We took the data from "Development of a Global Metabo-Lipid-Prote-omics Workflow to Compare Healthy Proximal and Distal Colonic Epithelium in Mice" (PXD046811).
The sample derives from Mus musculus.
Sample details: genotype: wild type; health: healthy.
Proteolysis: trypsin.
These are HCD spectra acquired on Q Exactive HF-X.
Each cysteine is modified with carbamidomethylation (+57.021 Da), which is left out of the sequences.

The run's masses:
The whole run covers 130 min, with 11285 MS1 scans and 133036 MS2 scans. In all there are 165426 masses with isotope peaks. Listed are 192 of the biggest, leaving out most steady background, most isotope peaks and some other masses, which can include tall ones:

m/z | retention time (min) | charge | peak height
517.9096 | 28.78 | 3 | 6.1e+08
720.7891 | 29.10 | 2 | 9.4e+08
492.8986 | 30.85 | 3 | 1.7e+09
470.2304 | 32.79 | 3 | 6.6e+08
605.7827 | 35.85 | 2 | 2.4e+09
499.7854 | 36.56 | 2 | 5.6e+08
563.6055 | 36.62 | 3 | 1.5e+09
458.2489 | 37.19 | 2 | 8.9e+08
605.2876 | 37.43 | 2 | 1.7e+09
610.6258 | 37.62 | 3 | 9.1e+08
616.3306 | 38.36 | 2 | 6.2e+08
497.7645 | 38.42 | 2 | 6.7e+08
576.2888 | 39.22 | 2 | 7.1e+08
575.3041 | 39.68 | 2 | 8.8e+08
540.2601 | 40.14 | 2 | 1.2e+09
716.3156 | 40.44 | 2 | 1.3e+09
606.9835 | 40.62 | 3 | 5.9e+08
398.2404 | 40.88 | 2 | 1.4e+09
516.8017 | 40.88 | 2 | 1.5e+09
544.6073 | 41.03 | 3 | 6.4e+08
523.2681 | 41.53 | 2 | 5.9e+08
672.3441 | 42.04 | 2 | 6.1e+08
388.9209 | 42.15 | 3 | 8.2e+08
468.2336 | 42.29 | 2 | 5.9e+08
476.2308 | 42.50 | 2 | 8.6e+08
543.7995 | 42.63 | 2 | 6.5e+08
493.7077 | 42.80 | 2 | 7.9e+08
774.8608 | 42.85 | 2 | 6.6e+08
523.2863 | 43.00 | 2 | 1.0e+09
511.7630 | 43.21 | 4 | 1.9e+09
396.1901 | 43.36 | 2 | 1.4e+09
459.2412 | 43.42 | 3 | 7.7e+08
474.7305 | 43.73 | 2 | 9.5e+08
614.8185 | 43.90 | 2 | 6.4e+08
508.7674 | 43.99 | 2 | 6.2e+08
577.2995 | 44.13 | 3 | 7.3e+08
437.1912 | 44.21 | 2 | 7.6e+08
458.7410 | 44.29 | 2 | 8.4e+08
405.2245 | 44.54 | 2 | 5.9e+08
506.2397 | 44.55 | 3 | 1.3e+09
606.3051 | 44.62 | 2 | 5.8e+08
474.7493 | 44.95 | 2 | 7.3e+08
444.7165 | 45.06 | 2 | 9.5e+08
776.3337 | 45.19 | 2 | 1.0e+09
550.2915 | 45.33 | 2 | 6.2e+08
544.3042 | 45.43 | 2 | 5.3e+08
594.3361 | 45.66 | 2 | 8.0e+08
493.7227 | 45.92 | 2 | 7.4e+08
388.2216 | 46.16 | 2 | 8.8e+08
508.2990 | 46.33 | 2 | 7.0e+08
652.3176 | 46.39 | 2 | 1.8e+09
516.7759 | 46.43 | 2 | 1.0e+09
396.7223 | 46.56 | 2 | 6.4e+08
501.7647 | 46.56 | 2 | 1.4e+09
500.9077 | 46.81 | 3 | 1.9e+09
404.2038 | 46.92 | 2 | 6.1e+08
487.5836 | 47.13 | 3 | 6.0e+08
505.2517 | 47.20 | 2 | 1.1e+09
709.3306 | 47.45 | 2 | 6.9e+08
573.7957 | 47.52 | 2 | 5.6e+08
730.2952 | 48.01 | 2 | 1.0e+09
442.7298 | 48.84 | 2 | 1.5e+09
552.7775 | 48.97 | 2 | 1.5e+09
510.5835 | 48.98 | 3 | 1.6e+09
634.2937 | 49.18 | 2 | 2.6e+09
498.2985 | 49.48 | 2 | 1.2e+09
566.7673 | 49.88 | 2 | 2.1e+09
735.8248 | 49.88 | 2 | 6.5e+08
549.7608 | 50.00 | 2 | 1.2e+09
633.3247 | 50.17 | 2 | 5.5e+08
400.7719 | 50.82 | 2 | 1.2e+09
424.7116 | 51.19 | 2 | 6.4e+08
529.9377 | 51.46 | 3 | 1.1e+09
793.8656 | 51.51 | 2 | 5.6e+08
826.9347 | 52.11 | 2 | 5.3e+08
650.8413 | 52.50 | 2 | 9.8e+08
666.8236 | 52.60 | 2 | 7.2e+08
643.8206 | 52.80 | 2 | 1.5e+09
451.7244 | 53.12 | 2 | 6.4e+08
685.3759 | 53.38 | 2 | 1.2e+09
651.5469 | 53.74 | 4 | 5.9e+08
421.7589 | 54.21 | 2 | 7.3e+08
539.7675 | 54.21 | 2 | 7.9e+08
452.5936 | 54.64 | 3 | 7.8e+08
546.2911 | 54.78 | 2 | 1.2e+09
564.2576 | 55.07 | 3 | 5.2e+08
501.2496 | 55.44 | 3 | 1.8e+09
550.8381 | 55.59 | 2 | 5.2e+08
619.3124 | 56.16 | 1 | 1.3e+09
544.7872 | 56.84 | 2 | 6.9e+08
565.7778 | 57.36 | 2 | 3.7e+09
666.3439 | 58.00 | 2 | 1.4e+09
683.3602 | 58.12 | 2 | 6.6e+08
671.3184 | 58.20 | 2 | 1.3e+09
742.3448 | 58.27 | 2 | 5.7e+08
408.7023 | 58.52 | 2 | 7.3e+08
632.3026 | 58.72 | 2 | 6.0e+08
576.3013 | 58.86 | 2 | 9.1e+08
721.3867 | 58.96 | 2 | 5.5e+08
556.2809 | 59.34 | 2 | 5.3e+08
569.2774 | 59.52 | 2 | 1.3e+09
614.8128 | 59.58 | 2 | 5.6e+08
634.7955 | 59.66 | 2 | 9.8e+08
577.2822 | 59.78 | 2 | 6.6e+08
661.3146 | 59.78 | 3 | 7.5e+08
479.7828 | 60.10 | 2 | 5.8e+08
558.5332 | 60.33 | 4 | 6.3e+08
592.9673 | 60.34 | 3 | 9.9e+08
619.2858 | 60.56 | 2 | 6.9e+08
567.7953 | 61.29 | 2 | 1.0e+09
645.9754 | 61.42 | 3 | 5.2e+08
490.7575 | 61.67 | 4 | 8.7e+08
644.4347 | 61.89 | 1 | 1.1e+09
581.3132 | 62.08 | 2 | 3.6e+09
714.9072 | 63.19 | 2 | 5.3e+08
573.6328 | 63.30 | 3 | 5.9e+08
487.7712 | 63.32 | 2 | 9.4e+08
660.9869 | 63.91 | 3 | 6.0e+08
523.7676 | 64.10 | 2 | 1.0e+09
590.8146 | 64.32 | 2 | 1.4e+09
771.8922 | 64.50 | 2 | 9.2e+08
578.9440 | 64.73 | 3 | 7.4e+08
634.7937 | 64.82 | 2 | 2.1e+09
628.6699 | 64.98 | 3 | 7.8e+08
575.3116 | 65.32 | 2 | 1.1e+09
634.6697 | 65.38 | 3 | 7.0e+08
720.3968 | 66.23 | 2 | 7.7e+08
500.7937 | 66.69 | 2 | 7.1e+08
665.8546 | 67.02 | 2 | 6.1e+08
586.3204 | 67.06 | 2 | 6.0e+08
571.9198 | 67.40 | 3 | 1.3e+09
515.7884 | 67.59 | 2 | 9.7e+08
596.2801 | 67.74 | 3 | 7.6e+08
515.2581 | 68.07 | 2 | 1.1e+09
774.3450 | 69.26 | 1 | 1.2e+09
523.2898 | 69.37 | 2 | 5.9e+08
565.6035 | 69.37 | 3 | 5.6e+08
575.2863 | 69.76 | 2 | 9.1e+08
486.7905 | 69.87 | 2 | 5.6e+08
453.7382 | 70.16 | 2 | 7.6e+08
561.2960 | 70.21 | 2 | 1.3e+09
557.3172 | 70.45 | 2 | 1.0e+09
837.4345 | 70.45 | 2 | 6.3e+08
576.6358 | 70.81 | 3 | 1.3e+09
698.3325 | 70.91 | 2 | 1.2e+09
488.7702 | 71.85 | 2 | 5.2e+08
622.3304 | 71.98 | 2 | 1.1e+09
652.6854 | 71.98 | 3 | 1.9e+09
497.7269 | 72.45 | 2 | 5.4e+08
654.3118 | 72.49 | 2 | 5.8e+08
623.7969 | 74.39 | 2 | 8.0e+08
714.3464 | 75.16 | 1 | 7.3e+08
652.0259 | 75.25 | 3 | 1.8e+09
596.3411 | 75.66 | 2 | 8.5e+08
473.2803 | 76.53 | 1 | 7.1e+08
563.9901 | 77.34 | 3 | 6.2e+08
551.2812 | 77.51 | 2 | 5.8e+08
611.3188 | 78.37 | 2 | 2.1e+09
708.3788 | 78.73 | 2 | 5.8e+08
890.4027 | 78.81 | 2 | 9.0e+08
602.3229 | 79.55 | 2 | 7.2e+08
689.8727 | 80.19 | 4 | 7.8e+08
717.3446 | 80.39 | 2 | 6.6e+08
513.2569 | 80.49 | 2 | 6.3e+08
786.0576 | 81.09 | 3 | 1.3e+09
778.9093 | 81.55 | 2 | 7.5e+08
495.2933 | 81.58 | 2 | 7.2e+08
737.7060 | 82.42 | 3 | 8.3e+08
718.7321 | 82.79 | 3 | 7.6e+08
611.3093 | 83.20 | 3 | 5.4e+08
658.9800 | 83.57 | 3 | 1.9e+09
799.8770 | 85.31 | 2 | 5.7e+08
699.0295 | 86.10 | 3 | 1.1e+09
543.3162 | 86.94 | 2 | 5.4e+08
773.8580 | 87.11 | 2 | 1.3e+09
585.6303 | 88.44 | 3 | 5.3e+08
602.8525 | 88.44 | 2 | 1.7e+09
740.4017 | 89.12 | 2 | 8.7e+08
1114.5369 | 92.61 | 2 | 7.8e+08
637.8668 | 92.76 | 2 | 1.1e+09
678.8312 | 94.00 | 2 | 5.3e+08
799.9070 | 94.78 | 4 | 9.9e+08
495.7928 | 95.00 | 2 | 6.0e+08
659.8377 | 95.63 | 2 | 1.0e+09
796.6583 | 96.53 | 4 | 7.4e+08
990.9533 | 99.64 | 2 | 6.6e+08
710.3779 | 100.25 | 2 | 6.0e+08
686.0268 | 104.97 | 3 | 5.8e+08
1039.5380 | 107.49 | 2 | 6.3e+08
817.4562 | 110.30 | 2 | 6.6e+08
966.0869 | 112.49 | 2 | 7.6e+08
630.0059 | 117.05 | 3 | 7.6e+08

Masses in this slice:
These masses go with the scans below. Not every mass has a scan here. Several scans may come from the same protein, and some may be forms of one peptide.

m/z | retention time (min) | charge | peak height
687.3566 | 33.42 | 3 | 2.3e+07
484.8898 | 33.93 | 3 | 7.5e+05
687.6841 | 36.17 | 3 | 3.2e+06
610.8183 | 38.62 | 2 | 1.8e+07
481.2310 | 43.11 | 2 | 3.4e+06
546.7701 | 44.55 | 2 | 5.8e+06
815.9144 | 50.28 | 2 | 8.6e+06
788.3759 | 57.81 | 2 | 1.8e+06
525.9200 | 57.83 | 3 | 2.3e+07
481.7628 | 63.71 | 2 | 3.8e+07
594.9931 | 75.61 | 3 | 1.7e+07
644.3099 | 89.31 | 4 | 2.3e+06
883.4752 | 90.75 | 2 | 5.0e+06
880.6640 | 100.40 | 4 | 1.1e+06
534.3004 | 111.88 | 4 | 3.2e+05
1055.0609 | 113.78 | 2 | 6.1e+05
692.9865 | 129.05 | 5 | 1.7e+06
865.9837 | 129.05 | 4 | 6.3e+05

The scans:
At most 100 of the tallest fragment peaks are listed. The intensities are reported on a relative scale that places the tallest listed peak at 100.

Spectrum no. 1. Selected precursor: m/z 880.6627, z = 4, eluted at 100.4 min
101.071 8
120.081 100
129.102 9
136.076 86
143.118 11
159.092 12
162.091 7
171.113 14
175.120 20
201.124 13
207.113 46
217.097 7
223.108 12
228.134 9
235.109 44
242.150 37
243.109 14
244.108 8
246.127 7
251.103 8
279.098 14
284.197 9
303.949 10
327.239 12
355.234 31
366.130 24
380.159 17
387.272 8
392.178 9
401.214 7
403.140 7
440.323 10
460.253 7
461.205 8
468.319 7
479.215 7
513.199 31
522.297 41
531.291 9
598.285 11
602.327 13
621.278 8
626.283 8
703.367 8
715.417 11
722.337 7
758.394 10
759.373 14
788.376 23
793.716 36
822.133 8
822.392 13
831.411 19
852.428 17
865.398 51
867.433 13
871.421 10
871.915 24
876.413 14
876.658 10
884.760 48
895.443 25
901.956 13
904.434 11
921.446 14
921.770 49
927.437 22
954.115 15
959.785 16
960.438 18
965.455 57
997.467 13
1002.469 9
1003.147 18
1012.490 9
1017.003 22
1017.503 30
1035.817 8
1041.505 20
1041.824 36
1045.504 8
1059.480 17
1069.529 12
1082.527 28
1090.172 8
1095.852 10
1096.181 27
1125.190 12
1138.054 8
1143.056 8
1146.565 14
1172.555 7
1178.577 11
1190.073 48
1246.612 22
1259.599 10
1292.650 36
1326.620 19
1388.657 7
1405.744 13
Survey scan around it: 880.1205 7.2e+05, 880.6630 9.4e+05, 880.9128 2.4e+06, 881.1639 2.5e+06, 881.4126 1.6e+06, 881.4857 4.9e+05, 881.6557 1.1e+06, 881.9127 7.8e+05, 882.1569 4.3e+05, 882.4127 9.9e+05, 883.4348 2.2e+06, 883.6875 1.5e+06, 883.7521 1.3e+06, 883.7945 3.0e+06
Candidate peptides:
1. FSYDLNQCISQMTEVKEQCDERIEEVIR - 0.99
Protein: Golgi membrane protein 1 (Golm1, Q91XA2)
Peak annotations:
immonium Q: 101.071
immonium F: 120.081
immonium Y: 136.076
y1: 175.120
IS internal: 201.124
a2: 207.113
b2-H2O: 217.097
SY-CO internal: 223.108
LN internal: 228.134
b2: 235.109
NQ internal: 243.109
SY internal: 251.103
YD internal: 279.098
SYD internal: 366.130
b3-H2O: 380.159
y3: 387.272
NQC internal: 403.140
MTEV internal: 461.205
SYDL internal: 479.215
b4: 513.199
y8++: 522.297
a5: 598.285
b5: 626.283
y12++: 788.376
y19+++: 793.716
y26++++: 822.133
y20+++: 831.411
y13++: 852.428
precursor-NH3++++: 876.413
precursor-NH3++++ 13C: 876.658
y21+++: 884.760
y14++: 901.956
y22+++: 927.437
y23+++: 965.455
y24+++: 1003.147
y16++: 1017.003
y16++ 13C: 1017.503
y25+++: 1041.505
y17++: 1082.527
y26+++: 1095.852
y26+++ 13C: 1096.181
y18-NH3++: 1138.054
y18++: 1146.565
y19++: 1190.073
y20++: 1246.612
y21++: 1326.620

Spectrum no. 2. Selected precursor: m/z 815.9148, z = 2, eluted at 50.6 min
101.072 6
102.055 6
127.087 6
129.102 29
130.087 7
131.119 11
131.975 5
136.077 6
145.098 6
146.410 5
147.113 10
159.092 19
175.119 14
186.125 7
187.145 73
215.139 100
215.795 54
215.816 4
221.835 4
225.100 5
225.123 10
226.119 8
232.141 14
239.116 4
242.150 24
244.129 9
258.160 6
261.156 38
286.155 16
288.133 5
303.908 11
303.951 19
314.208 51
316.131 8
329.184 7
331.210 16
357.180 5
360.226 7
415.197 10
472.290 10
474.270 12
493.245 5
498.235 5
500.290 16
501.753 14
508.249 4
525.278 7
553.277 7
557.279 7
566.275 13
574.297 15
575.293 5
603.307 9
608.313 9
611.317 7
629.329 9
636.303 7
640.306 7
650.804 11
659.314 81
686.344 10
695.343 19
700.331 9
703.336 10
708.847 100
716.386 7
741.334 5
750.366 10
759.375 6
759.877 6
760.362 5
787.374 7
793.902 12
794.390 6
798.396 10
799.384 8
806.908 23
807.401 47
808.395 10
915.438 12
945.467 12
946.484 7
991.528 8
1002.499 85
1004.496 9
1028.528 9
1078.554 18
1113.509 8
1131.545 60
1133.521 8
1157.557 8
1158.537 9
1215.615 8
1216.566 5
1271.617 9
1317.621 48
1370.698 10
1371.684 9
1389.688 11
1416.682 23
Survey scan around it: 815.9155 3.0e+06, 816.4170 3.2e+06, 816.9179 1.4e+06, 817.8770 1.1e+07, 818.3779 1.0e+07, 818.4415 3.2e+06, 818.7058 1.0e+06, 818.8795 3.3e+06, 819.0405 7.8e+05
Candidate peptides:
1. IQSSHSFQLENVNK - 0.99
Protein: Golgi membrane protein 1 (Golm1, Q91XA2)
Peak annotations:
immonium Q: 101.072
immonium E: 102.055
y1-H2O: 129.102
y1-NH3: 130.087
y1: 147.113
b2-NH3: 225.123
b2: 242.150
y2-NH3: 244.129
y2: 261.156
b3: 329.184
LEN internal: 357.180
y3: 360.226
y4: 474.270
a5: 525.278
b5: 553.277
y5: 603.307
y10++: 608.313
b11++: 636.303
b6: 640.306
y12-H2O++: 686.344
y12++: 695.343
y6: 716.386
y13-H2O++: 750.366
y13++: 759.375
y13++ 13C: 759.877
b7: 787.374
precursor-H2O++: 806.908
precursor-NH3++: 807.401
b8: 915.438
y8: 991.528
b9: 1028.528
y9: 1078.554
b10: 1157.557
y10: 1215.615
b11: 1271.617
y12-H2O: 1371.684
y12: 1389.688
Probable second peptide in the scan: TIVWEGKNENEVGR (2+, m/z 815.91): y1 175.119, b2 215.139, y2 232.141, b3 314.208, y3 331.210, b4 500.290, y5 574.297, b5 629.329, y6 703.336, y9 1002.499, y10 1131.545, y11 1317.621, y12 1416.682

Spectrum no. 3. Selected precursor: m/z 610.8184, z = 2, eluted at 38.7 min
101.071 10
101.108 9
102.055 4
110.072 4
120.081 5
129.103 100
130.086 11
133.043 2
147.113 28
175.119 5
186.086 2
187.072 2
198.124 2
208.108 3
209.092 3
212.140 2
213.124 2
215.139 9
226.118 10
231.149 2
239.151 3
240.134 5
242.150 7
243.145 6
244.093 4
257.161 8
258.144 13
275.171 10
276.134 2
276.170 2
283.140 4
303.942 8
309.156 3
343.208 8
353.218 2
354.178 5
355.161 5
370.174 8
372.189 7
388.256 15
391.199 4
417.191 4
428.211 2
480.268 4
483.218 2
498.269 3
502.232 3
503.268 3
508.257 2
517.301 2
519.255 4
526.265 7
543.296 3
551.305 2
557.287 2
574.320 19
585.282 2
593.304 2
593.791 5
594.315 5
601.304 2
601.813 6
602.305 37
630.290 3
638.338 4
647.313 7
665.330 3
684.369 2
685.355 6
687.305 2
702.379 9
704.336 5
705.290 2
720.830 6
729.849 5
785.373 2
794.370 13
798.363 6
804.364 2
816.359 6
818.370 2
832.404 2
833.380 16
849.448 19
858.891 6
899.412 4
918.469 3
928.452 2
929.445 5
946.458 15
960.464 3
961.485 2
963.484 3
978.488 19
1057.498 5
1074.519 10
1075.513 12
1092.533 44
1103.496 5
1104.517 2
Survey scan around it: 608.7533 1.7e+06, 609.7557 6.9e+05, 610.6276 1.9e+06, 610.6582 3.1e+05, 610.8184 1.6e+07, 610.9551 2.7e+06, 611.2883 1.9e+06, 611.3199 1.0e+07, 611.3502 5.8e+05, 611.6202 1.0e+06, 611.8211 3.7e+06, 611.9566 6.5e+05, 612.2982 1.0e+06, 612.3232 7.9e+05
Candidate peptides:
1. KNEFQGELQK - 0.99
Protein: Golgi membrane protein 1 (Golm1, Q91XA2)
Peak annotations:
immonium Q: 101.071
a1: 101.108
immonium E: 102.055
immonium F: 120.081
y1-H2O: 129.103
y1-NH3: 130.086
y1: 147.113
QG internal: 186.086
GE internal: 187.072
b2-NH3: 226.118
LQ internal: 242.150
b2: 243.145
NE internal: 244.093
y2-H2O: 257.161
y2-NH3: 258.144
y2: 275.171
FQ internal: 276.134
b3-H2O: 354.178
b3-NH3: 355.161
b3: 372.189
y3: 388.256
b7++: 417.191
QGEL internal: 428.211
b4-NH3: 502.232
y4: 517.301
b4: 519.255
y5-NH3: 557.287
y5: 574.320
precursor-H2O++: 601.813
precursor-NH3++: 602.305
b5-NH3: 630.290
b5: 647.313
y6-H2O: 684.369
y6-NH3: 685.355
b6-NH3: 687.305
y6: 702.379
b6: 704.336
b7-NH3: 816.359
b7: 833.380
y7: 849.448
a8: 918.469
b8-H2O: 928.452
b8-NH3: 929.445
b8: 946.458
y8: 978.488
b9-NH3: 1057.498
b9: 1074.519
y9-NH3: 1075.513
y9: 1092.533

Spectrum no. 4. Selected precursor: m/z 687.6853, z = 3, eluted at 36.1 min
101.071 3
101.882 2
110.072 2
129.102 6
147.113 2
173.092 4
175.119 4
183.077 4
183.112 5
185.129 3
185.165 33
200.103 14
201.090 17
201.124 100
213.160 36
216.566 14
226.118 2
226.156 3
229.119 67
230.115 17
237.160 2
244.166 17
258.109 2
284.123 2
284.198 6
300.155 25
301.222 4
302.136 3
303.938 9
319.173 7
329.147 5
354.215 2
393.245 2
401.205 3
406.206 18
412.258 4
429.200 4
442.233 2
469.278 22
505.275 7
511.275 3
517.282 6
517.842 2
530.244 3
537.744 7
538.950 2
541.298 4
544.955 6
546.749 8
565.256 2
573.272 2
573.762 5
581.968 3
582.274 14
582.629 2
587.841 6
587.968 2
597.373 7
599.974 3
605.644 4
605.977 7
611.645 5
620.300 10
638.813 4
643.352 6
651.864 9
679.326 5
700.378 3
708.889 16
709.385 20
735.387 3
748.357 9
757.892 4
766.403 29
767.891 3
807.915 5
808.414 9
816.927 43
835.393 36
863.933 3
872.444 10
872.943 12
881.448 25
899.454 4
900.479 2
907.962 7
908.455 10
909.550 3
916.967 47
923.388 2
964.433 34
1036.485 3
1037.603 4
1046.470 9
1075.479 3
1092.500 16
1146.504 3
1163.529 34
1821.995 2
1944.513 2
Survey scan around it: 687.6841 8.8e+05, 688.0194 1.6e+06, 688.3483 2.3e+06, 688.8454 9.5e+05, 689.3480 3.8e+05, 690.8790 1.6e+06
Candidate peptides:
1. DLAETN(+0.98)NQHQQALKPQPK - 0.55
2. DLAETNN(+0.98)QHQQALKPQPK - 0.40
Protein: Golgi membrane protein 1 (Golm1, Q91XA2)
Peak annotations for the first candidate:
immonium Q: 101.071
immonium H: 110.072
y1-H2O: 129.102
y1: 147.113
LA internal: 185.129
QA internal: 200.103
a2: 201.124
PQ internal: 226.118
y2-H2O: 226.156
b2: 229.119
y2: 244.166
AET-H2O internal: 284.123
b3: 300.155
AET internal: 302.136
y3-H2O: 354.215
a4: 401.205
b4: 429.200
y4: 469.278
b5: 530.244
y10++: 587.841
y15+++: 587.968
y5: 597.373
y16+++: 611.645
y11-NH3++: 643.352
y11++: 651.864
y12-NH3++: 700.378
y12++: 708.889
y12++ 13C: 709.385
y13-NH3++: 757.892
y13++: 766.403
y14-H2O++: 807.915
y14-NH3++: 808.414
y14++: 816.927
y15-H2O++: 872.444
y15-NH3++: 872.943
y15++: 881.448
y16-H2O++: 907.962
y16-NH3++: 908.455
y8: 909.550
y16++: 916.967
y9: 1037.603

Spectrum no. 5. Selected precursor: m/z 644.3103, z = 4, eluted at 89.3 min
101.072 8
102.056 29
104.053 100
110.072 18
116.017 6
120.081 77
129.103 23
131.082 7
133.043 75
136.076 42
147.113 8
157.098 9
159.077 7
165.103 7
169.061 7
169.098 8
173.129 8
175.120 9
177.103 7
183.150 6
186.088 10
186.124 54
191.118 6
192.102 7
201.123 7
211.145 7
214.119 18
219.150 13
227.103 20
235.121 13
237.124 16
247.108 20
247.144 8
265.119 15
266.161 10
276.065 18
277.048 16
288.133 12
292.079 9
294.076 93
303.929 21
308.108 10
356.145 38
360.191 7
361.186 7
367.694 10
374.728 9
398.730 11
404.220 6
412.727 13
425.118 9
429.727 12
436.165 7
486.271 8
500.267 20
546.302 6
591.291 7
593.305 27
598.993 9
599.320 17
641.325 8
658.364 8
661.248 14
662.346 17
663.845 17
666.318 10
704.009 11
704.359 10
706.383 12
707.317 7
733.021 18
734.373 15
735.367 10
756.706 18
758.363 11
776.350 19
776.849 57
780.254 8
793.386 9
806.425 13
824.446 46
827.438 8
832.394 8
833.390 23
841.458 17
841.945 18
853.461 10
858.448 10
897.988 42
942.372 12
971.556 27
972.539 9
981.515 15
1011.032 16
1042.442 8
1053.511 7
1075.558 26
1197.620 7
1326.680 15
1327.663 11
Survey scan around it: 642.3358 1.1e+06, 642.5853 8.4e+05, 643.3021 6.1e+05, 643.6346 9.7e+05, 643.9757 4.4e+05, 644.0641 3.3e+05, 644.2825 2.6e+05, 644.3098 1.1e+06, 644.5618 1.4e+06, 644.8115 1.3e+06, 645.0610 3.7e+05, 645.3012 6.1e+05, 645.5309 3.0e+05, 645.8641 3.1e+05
Candidate peptides:
1. HKLQMSVPGILNPHEIPEEMCD - 0.90
Protein: Exportin-1 (Xpo1, Q6P5F9)
Peak annotations:
immonium Q: 101.072
immonium E: 102.056
immonium M: 104.053
immonium H: 110.072
immonium C(cam): 133.043
b2: 266.161
y2-H2O: 276.065
y2: 294.076
PEE internal: 356.145
b7++: 412.727
y3: 425.118
b10++: 546.302
b16+++: 598.993
y6: 780.254
b7: 824.446
b16++: 897.988
b18++: 1011.032
b19++: 1075.558

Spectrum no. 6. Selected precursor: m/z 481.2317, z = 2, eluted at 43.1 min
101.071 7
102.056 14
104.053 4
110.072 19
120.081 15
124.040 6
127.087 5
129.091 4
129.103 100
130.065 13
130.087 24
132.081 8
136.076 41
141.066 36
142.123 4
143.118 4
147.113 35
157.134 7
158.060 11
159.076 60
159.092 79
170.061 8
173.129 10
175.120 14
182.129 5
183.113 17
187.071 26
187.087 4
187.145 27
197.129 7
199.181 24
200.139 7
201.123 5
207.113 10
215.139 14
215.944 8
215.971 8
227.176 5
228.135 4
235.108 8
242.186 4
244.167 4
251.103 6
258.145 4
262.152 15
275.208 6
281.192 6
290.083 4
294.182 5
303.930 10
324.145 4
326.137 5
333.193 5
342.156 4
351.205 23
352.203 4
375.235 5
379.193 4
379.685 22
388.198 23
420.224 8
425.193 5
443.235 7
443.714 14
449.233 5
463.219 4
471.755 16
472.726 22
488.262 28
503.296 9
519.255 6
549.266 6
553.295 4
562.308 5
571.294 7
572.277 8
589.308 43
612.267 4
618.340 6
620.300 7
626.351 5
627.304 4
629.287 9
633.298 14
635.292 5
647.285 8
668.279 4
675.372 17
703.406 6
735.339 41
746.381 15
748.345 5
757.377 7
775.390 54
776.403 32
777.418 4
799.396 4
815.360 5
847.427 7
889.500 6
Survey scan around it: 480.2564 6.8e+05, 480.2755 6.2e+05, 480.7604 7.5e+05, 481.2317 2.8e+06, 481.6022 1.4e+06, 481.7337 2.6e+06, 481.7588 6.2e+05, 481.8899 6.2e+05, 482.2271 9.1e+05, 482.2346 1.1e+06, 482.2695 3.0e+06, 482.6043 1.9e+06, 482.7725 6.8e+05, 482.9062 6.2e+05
Candidate peptides:
1. GEWTHGFK - 0.99
Protein: Junctophilin-2 (Jph2, Q9ET78) (or a close relative)
Peak annotations:
immonium E: 102.056
immonium H: 110.072
immonium F: 120.081
y1-H2O: 129.103
y1-NH3: 130.087
y1: 147.113
a2: 159.076
immonium W: 159.092
b2: 187.071
y2: 294.182
y3-H2O: 333.193
HGF internal: 342.156
y3: 351.205
y6-H2O++: 379.193
y6-NH3++: 379.685
y6++: 388.198
WTH internal: 425.193
y7-H2O++: 443.714
y4: 488.262
y5-H2O: 571.294
y5: 589.308
b6: 668.279
y6-H2O: 757.377
y6: 775.390

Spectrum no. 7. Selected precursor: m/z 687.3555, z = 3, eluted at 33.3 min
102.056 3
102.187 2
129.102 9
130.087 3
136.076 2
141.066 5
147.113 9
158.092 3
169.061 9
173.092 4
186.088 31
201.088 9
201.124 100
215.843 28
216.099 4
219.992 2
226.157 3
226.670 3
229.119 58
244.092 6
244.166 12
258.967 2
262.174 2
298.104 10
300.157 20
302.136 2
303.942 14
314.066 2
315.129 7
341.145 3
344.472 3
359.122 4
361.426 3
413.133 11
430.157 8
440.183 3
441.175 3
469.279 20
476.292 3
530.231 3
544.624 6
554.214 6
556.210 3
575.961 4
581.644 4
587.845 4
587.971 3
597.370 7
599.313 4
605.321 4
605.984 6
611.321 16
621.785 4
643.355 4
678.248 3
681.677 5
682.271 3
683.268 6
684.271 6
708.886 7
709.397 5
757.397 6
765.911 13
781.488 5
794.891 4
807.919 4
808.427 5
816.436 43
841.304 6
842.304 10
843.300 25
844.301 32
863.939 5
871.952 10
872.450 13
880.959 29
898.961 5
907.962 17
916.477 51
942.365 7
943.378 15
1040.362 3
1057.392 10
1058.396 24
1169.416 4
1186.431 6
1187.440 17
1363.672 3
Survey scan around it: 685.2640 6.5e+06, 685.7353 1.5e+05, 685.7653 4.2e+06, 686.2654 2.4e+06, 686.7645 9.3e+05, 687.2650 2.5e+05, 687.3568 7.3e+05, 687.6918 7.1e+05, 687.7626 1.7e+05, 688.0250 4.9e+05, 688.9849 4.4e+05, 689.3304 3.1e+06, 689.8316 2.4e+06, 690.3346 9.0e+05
Candidate peptides:
1. DLAETNNQHQQALKPQPK - 0.99
Protein: Golgi membrane protein 1 (Golm1, Q91XA2)
Peak annotations:
immonium E: 102.056
y1-H2O: 129.102
y1-NH3: 130.087
y1: 147.113
AE-CO internal: 173.092
AE internal: 201.088
a2: 201.124
TN internal: 216.099
y2-H2O: 226.157
b2: 229.119
y2: 244.166
b3: 300.157
AET internal: 302.136
y4: 469.279
y10++: 587.845
y5: 597.370
y16+++: 611.321
y11-NH3++: 643.355
precursor-NH3+++: 681.677
y12++: 708.886
y13-NH3++: 757.397
y13++: 765.911
y7: 781.488
y14-NH3++: 807.919
y14-NH3++ 13C: 808.427
y14++: 816.436
y15-H2O++: 871.952
y15-NH3++: 872.450
y15++: 880.959
y16-NH3++: 907.962
y16++: 916.477

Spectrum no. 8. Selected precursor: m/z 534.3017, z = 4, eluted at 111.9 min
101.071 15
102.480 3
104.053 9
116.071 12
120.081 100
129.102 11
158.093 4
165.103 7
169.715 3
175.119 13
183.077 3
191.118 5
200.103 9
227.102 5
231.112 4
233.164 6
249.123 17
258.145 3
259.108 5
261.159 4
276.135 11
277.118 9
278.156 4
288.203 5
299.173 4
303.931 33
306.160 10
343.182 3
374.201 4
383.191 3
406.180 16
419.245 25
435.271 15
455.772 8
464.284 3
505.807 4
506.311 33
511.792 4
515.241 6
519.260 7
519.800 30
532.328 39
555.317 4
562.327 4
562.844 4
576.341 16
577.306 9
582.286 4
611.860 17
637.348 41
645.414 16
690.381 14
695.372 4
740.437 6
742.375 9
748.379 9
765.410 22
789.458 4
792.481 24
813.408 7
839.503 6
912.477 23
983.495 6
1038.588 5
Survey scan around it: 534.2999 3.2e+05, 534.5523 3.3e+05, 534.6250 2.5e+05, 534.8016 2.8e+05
Candidate peptides:
1. KKLSPDAVAQLAFQMAFLR - 0.99
Protein: Carnitine O-palmitoyltransferase 2, mitochondrial (Cpt2, P52825)
Peak annotations:
immonium Q: 101.071
immonium M: 104.053
immonium F: 120.081
b2++: 129.102
y1-NH3: 158.093
y1: 175.119
AQ internal: 200.103
FL-CO internal: 233.164
FL internal: 261.159
FQ internal: 276.135
y2: 288.203
VAQ internal: 299.173
PDAV internal: 383.191
y3: 435.271
b9++: 455.772
y4: 506.311
b10++: 519.800
b11++: 576.341
PDAVAQ internal: 582.286
b12++: 611.860
y5: 637.348
b7: 740.437
y6-NH3: 748.379
y6: 765.410
b8: 839.503
y7: 912.477
b10: 1038.588

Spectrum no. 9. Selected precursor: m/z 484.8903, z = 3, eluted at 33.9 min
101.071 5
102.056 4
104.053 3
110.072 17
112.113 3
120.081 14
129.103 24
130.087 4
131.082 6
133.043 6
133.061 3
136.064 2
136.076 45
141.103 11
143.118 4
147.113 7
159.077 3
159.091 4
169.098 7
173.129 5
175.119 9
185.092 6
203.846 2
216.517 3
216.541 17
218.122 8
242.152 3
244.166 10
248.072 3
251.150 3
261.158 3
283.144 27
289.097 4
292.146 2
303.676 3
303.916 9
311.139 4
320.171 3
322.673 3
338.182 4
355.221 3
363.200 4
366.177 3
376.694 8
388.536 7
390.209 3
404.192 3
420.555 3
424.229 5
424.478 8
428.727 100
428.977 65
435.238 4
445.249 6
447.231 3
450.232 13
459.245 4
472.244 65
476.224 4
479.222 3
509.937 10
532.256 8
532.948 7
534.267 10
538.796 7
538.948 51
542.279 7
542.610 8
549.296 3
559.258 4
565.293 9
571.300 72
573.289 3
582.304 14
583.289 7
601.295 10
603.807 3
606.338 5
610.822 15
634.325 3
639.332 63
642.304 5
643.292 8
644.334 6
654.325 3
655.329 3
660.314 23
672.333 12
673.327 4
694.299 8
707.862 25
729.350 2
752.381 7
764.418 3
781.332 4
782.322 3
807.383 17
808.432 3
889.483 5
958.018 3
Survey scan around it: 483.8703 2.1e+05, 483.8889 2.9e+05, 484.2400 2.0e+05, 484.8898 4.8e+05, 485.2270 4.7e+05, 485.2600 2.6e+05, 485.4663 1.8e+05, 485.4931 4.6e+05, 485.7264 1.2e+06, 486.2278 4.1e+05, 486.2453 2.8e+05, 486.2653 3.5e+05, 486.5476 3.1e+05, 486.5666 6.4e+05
Candidate peptides:
1. IRDESASCSWNK - 0.90
Protein: Xylulose kinase (Xylb, Q3TNA1)
Peak annotations:
immonium E: 102.056
y1-H2O: 129.103
y1-NH3: 130.087
y2++: 131.082
immonium C(cam): 133.043
y1: 147.113
immonium W: 159.091
y2: 261.158
b5-H2O++: 292.146
y3: 447.231
y4: 534.267
b5-H2O: 583.289
b5: 601.295
a6: 644.334
b6-H2O: 654.325
b6: 672.333
y5: 694.299
y6: 781.332

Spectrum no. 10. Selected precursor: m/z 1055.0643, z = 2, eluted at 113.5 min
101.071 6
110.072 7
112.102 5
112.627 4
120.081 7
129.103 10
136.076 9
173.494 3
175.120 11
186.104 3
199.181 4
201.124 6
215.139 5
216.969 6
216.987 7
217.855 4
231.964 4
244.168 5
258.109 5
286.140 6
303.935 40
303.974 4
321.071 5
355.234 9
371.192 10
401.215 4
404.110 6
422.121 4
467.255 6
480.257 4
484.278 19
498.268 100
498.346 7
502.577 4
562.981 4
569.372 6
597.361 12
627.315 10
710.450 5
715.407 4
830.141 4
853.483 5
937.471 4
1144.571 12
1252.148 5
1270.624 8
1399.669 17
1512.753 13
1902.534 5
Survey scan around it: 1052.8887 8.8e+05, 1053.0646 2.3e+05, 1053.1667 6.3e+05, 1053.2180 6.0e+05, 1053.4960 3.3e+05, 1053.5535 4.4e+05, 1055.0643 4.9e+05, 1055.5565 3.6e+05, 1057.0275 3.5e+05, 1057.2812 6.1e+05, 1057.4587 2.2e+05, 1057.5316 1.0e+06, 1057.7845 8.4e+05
Candidate peptides:
1. LLQEILENSESLLEPPER - 0.99
Protein: Junctophilin-2 (Jph2, Q9ET78)
Peak annotations:
immonium Q: 101.071
y1: 175.120
a2: 199.181
SL internal: 201.124
QE internal: 258.109
b3: 355.234
LQE internal: 371.192
y3: 401.215
b4-NH3: 467.255
y4-H2O: 480.257
b4: 484.278
y4: 498.268
b5: 597.361
y5: 627.315
b6: 710.450
y7: 853.483
y11: 1270.624
y12: 1399.669
y13: 1512.753

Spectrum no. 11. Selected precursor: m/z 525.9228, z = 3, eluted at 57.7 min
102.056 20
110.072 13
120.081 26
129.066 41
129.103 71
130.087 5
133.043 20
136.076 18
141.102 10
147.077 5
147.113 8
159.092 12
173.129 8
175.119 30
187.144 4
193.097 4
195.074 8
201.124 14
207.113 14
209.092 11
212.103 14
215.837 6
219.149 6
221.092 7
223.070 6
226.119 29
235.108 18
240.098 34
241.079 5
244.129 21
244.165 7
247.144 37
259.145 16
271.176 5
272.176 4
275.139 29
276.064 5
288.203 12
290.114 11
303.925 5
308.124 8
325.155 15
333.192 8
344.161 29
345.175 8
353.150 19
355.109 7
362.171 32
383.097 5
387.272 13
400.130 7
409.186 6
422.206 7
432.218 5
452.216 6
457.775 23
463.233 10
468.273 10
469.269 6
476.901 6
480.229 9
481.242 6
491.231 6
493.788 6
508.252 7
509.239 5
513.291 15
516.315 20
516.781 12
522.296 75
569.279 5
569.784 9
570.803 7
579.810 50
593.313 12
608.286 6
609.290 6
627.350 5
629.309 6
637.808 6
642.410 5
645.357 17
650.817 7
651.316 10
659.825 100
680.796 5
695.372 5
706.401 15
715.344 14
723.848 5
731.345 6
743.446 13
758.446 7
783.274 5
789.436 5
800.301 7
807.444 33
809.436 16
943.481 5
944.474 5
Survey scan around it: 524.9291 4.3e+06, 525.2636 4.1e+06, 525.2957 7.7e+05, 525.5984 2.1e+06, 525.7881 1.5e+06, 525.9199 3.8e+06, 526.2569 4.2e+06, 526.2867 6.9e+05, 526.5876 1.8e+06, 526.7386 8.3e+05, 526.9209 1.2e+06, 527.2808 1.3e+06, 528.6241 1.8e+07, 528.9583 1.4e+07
Compared with scan 1, the neutral mass is about 1943.88 Da lighter. Recurring here: scan 1's y1, y3 and y8++.
Candidate peptides:
1. EQCDERIEEVIR - 0.90
Protein: Golgi membrane protein 1 (Golm1, Q91XA2)
Peak annotations:
a1: 102.056
immonium C(cam): 133.043
y1: 175.119
b2-H2O: 240.098
y2-NH3: 271.176
y2: 288.203
y3: 387.272
b3-H2O: 400.130
y7++: 457.775
y8-H2O++: 513.291
y4: 516.315
y8++: 522.296
y9-H2O++: 570.803
y9++: 579.810
y5-H2O: 627.350
y5: 645.357
y10-H2O++: 650.817
y10-NH3++: 651.316
y10++: 659.825
y11-NH3++: 715.344
y11++: 723.848
y6: 758.446
b6-H2O: 800.301

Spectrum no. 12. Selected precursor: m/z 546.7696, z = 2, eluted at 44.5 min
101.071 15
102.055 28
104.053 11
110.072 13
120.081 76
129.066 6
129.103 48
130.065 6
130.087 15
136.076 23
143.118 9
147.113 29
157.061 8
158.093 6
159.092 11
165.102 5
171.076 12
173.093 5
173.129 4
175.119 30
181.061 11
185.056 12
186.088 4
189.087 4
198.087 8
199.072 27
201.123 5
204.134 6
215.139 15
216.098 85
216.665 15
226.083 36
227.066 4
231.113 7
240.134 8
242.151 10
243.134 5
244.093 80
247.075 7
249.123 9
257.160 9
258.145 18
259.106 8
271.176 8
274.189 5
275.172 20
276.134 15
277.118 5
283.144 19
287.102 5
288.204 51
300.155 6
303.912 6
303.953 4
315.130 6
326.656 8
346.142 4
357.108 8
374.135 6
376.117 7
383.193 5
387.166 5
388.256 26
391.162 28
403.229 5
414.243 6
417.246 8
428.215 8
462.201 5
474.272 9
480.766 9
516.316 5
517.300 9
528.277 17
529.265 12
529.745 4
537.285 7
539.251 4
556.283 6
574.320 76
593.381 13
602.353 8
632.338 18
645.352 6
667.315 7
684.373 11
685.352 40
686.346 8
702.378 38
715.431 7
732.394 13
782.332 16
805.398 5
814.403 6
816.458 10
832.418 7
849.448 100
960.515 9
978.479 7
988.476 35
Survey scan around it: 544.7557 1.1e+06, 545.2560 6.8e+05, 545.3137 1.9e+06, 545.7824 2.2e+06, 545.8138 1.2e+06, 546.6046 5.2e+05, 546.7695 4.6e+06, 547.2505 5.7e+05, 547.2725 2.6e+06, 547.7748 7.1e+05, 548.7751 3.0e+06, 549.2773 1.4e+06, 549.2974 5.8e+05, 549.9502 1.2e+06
Relative to scan 3, the neutral mass is about 128.10 Da lighter. Recurring here: that scan's y1, y2, y3, y4, y5, y6 and y7. Shifted by that mass: scan 3's b3 to 244.093 (b2 here), b4 to 391.162 (b3 here).
Candidate peptides:
1. NEFQGELQK - 0.99
Protein: Golgi membrane protein 1 (Golm1, Q91XA2)
Peak annotations:
immonium Q: 101.071
immonium E: 102.055
immonium F: 120.081
y1-H2O: 129.103
y1-NH3: 130.087
y1: 147.113
QG-CO internal: 158.093
QG internal: 186.088
EL-CO internal: 215.139
a2: 216.098
b2-H2O: 226.083
b2-NH3: 227.066
LQ internal: 242.151
EL internal: 243.134
b2: 244.093
EF-CO internal: 249.123
y2-H2O: 257.160
y2-NH3: 258.145
EF-H2O internal: 259.106
y2: 275.172
FQ internal: 276.134
EF internal: 277.118
GEL internal: 300.155
QGE internal: 315.130
b3-NH3: 374.135
y3: 388.256
b3: 391.162
QGEL internal: 428.215
EFQG internal: 462.201
y4: 517.300
y5: 574.320
y6-H2O: 684.373
y6-NH3: 685.352
y6: 702.378
y7-NH3: 832.418
y7: 849.448

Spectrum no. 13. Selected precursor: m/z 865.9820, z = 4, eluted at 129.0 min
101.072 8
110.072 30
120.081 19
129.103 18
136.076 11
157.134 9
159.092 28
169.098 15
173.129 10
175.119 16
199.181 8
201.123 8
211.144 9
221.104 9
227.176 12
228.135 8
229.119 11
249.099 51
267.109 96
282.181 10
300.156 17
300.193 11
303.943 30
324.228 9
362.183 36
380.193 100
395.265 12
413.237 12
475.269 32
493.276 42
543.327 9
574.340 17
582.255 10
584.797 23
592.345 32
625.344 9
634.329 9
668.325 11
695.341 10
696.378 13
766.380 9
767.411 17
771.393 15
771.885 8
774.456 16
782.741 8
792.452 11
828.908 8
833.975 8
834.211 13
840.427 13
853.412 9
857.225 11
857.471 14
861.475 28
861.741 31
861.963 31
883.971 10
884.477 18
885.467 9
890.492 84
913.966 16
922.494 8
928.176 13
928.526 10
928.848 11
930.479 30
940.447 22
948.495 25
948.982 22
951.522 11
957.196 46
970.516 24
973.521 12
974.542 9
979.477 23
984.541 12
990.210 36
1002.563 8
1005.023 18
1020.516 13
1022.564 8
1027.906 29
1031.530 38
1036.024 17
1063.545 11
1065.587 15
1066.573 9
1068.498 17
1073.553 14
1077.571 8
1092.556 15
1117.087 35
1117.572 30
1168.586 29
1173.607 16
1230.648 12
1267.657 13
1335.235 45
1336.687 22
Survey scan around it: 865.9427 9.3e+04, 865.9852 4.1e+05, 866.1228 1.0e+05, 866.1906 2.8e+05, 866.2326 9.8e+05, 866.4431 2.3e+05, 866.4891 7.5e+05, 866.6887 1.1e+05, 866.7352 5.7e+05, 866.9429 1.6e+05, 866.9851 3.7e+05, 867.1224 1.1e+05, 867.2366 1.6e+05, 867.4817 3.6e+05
Candidate peptides:
1. EHLLVSIPLLISHLEAESIVVHTYAAHALER - 0.99
Protein: Exportin-2 (Cse1l, Q9ERK4)
Peak annotations:
immonium H: 110.072
immonium Y: 136.076
SI-CO internal: 173.129
y1: 175.119
LL-CO internal: 199.181
SI internal: 201.123
IP internal: 211.144
LL internal: 227.176
b2-H2O: 249.099
b2: 267.109
LVS-H2O internal: 282.181
LVS internal: 300.193
IPL internal: 324.228
b3-H2O: 362.183
b3: 380.193
b4-H2O: 475.269
b4: 493.276
b5-H2O: 574.340
y10++: 584.797
b5: 592.345
y5: 625.344
y11++: 634.329
y6: 696.378
y7: 767.411
b7-H2O: 774.456
y21+++: 782.741
b7: 792.452
precursor-H2O++++: 861.475
y16++: 883.971
y16++ 13C: 884.477
y24+++: 890.492
b25+++: 922.494
y25+++: 928.176
y8: 930.479
y17++: 948.495
y26+++: 957.196
y27+++: 990.210
y18++: 1005.023
y28+++: 1027.906
y9: 1031.530
y29+++: 1065.587
y19++: 1073.553
y20++: 1117.087
y10: 1168.586
y21++: 1173.607
y11: 1267.657
y24++: 1335.235

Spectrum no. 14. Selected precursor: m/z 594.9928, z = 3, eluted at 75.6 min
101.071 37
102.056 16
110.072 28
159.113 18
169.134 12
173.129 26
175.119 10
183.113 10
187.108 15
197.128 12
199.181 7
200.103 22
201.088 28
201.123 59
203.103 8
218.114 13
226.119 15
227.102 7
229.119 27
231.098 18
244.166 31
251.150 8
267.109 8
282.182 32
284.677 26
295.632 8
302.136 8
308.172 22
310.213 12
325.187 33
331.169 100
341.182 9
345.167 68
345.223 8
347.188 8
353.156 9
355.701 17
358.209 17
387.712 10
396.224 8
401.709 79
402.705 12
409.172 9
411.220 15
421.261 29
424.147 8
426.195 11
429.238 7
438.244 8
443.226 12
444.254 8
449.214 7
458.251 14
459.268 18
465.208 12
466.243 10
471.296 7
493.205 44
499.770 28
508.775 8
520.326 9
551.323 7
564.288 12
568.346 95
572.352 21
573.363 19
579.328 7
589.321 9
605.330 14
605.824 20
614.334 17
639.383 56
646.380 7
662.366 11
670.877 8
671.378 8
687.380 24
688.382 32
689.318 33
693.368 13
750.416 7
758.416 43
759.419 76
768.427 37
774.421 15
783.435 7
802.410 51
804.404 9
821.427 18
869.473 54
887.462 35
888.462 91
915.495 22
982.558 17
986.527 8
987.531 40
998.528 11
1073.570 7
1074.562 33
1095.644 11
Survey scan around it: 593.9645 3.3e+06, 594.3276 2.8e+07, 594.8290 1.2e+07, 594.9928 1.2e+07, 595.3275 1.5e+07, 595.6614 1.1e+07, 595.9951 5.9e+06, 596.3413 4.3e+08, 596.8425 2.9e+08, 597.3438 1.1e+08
Candidate peptides:
1. QSHILNQVGIHIPQQA - 0.99
Protein: Golgi membrane protein 1 (Golm1, Q91XA2)
Peak annotations:
a1: 101.071
immonium H: 110.072
y2-H2O: 200.103
y2-NH3: 201.088
y2: 218.114
b6++: 347.188
b3: 353.156
b7-NH3++: 402.705
b7++: 411.220
y4-NH3: 426.195
a4: 438.244
y4: 443.226
b4-NH3: 449.214
b4: 466.243
b5: 579.328
precursor-NH3+++: 589.321
b11-H2O++: 605.330
b11-NH3++: 605.824
b11++: 614.334
b12-NH3++: 662.366
b12++: 670.877
b12++ 13C: 671.378
b6: 693.368
b14-H2O++: 774.421
b14++: 783.435
b7-NH3: 804.404
b7: 821.427
b10-NH3: 1073.570
Probable second peptide in the scan: LSVEADINGLR (2+, m/z 593.83): y1 175.119, b2 201.123, y3 345.223, b4 429.238, y4 459.268, y5 572.352, y6 687.380, y7 758.416, y8 887.462, y9 986.527

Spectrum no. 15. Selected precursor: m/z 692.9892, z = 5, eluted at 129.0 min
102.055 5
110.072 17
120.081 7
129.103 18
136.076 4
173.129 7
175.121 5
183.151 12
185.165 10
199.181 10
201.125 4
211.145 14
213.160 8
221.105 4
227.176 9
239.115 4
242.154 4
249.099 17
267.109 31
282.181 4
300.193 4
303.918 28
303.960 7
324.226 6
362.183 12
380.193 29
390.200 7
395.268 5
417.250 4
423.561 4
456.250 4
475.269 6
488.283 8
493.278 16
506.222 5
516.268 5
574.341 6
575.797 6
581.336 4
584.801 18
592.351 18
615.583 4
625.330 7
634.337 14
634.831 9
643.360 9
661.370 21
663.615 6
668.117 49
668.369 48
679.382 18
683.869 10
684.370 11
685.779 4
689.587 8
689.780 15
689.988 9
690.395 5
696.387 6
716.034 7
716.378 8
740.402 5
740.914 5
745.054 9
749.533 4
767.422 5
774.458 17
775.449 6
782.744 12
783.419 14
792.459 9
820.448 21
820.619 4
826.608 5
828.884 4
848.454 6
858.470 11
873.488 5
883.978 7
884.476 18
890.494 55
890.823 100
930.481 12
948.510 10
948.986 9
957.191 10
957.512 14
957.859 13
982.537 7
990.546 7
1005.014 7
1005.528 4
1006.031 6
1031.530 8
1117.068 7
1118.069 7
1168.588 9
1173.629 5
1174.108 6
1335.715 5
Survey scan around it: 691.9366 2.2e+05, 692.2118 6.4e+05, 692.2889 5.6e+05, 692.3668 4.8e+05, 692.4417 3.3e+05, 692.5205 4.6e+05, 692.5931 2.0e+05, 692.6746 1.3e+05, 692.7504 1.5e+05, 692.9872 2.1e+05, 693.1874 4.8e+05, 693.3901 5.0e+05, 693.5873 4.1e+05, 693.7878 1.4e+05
Same neutral mass as scan 13, in a different charge state and at about the same time. Recurring here: scan 13's y11++, y16++, y18++, y20++, y21++, y21+++, y24+++ and y26+++.
Candidate peptides:
1. EHLLVSIPLLISHLEAESIVVHTYAAHALER - 0.99
Protein: Exportin-2 (Cse1l, Q9ERK4)
Peak annotations:
a1: 102.055
immonium H: 110.072
immonium Y: 136.076
SI-CO internal: 173.129
y1: 175.121
IP-CO internal: 183.151
LV-CO internal: 185.165
LL-CO internal: 199.181
SI internal: 201.125
IP internal: 211.145
LV internal: 213.160
LL internal: 227.176
a2: 239.115
b2-H2O: 249.099
b2: 267.109
LVS-H2O internal: 282.181
LVS internal: 300.193
b3-H2O: 362.183
b3: 380.193
y10+++: 390.200
y3: 417.250
y12+++: 456.250
b4-H2O: 475.269
y4: 488.283
b4: 493.278
y9++: 516.268
b5-H2O: 574.341
y10-H2O++: 575.797
y10++: 584.801
b5: 592.351
y5: 625.330
y11++: 634.337
b18+++: 661.370
b6: 679.382
y12++: 683.869
y12++ 13C: 684.370
precursor-NH3^5: 689.587
y6: 696.387
y19+++: 716.034
y13++: 740.402
y20+++: 745.054
y7: 767.422
b7-H2O: 774.458
y21+++: 782.744
b7: 792.459
y22+++: 820.448
y15++: 848.454
y16++: 883.978
y24+++: 890.494
y24+++ 13C: 890.823
y8: 930.481
y26+++: 957.191
b18-H2O++: 982.537
y18++: 1005.014
y9: 1031.530
y20++: 1117.068
y10: 1168.588
y21++: 1173.629

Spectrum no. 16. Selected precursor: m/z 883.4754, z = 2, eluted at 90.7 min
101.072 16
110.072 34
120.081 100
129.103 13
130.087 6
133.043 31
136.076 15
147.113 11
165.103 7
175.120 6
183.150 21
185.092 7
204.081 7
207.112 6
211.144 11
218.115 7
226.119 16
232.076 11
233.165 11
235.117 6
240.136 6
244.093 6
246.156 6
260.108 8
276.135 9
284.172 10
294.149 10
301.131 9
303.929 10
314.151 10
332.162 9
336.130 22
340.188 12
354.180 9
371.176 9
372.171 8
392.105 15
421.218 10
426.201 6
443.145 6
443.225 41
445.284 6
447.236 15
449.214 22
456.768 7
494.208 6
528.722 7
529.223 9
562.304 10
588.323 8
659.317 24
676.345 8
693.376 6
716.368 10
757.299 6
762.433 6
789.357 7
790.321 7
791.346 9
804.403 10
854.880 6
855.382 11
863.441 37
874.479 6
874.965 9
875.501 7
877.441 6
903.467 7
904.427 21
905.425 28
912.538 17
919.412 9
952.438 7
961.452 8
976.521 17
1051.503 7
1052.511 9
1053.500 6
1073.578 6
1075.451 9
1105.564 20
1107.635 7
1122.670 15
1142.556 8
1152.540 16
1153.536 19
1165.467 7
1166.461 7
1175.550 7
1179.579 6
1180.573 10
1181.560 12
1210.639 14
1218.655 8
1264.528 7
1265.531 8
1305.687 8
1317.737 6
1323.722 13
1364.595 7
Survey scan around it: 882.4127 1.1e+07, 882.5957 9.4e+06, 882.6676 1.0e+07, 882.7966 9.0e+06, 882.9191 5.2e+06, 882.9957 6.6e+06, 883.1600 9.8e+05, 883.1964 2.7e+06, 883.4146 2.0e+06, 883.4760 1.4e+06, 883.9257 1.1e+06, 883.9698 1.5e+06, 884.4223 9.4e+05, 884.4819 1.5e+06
Relative to scan 14, this peptide measures about 17.02 Da lighter. Shared peaks include scan 14's y2 and y4. Shifted by that mass: that scan's b3 to 336.130, b4 to 449.214, b5 to 562.304, b6 to 676.345, b7 to 804.403.
Candidate peptides:
1. (-17.03)-QSHILNQVGIHIPQQA - 0.99
Protein: Golgi membrane protein 1 (Golm1, Q91XA2)
Peak annotations:
immonium Q: 101.072
immonium H: 110.072
y2: 218.115
b3: 336.130
PQQ internal: 354.180
a4: 421.218
y4-NH3: 426.201
y4: 443.225
b4: 449.214
b5: 562.304
b6-NH3: 659.317
b6: 676.345
y6: 693.376
b7: 804.403
precursor-H2O++: 874.479
precursor-NH3++: 874.965
b8: 903.467
b10: 1073.578
b11: 1210.639
b12-H2O: 1305.687
y12: 1317.737
b12: 1323.722
Probable second peptide in the scan: DDTESLEIFQNEVAR (2+, m/z 883.42): y1 175.120, y2 246.156, y6 716.368, y7 863.441, y8 976.521, y9 1105.564, y10 1218.655

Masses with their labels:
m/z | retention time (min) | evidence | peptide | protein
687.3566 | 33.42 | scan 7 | DLAETNNQHQQALKPQPK | Golm1
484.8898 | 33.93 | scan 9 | IRDESASCSWNK | Xylb
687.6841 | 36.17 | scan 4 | DLAETN(+0.98)NQHQQALKPQPK (site uncertain) | Golm1
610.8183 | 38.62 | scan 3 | KNEFQGELQK | Golm1
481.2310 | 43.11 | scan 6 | GEWTHGFK | Jph2 (or a close relative)
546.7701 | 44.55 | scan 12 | NEFQGELQK | Golm1
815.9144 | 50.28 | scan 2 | IQSSHSFQLENVNK | Golm1
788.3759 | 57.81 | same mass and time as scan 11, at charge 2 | EQCDERIEEVIR | Golm1
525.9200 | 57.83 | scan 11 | EQCDERIEEVIR | Golm1
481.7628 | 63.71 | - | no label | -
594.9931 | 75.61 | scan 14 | QSHILNQVGIHIPQQA | Golm1
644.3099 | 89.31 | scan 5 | HKLQMSVPGILNPHEIPEEMCD | Xpo1
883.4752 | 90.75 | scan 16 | (-17.03)-QSHILNQVGIHIPQQA | Golm1
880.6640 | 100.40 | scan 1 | FSYDLNQCISQMTEVKEQCDERIEEVIR | Golm1
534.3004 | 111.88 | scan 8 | KKLSPDAVAQLAFQMAFLR | Cpt2
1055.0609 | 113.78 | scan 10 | LLQEILENSESLLEPPER | Jph2
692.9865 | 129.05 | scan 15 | EHLLVSIPLLISHLEAESIVVHTYAAHALER | Cse1l
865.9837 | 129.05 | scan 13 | EHLLVSIPLLISHLEAESIVVHTYAAHALER | Cse1l

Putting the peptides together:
- Scans 1, 2, 3, 4, 7, 11, 12, 14 and 16: 7 peptides of Golgi membrane protein 1 (Golm1, Q91XA2). These scans cover residues 67-76, 84-97, 152-179, 189-206 and 378-393 of its 393 residues.
- Scans 6 and 10: 2 peptides of Junctophilin-2 (Jph2, Q9ET78). These scans cover residues 84-91 and 432-449 of its 696 residues. 1 of the peptides could also come from a close relative.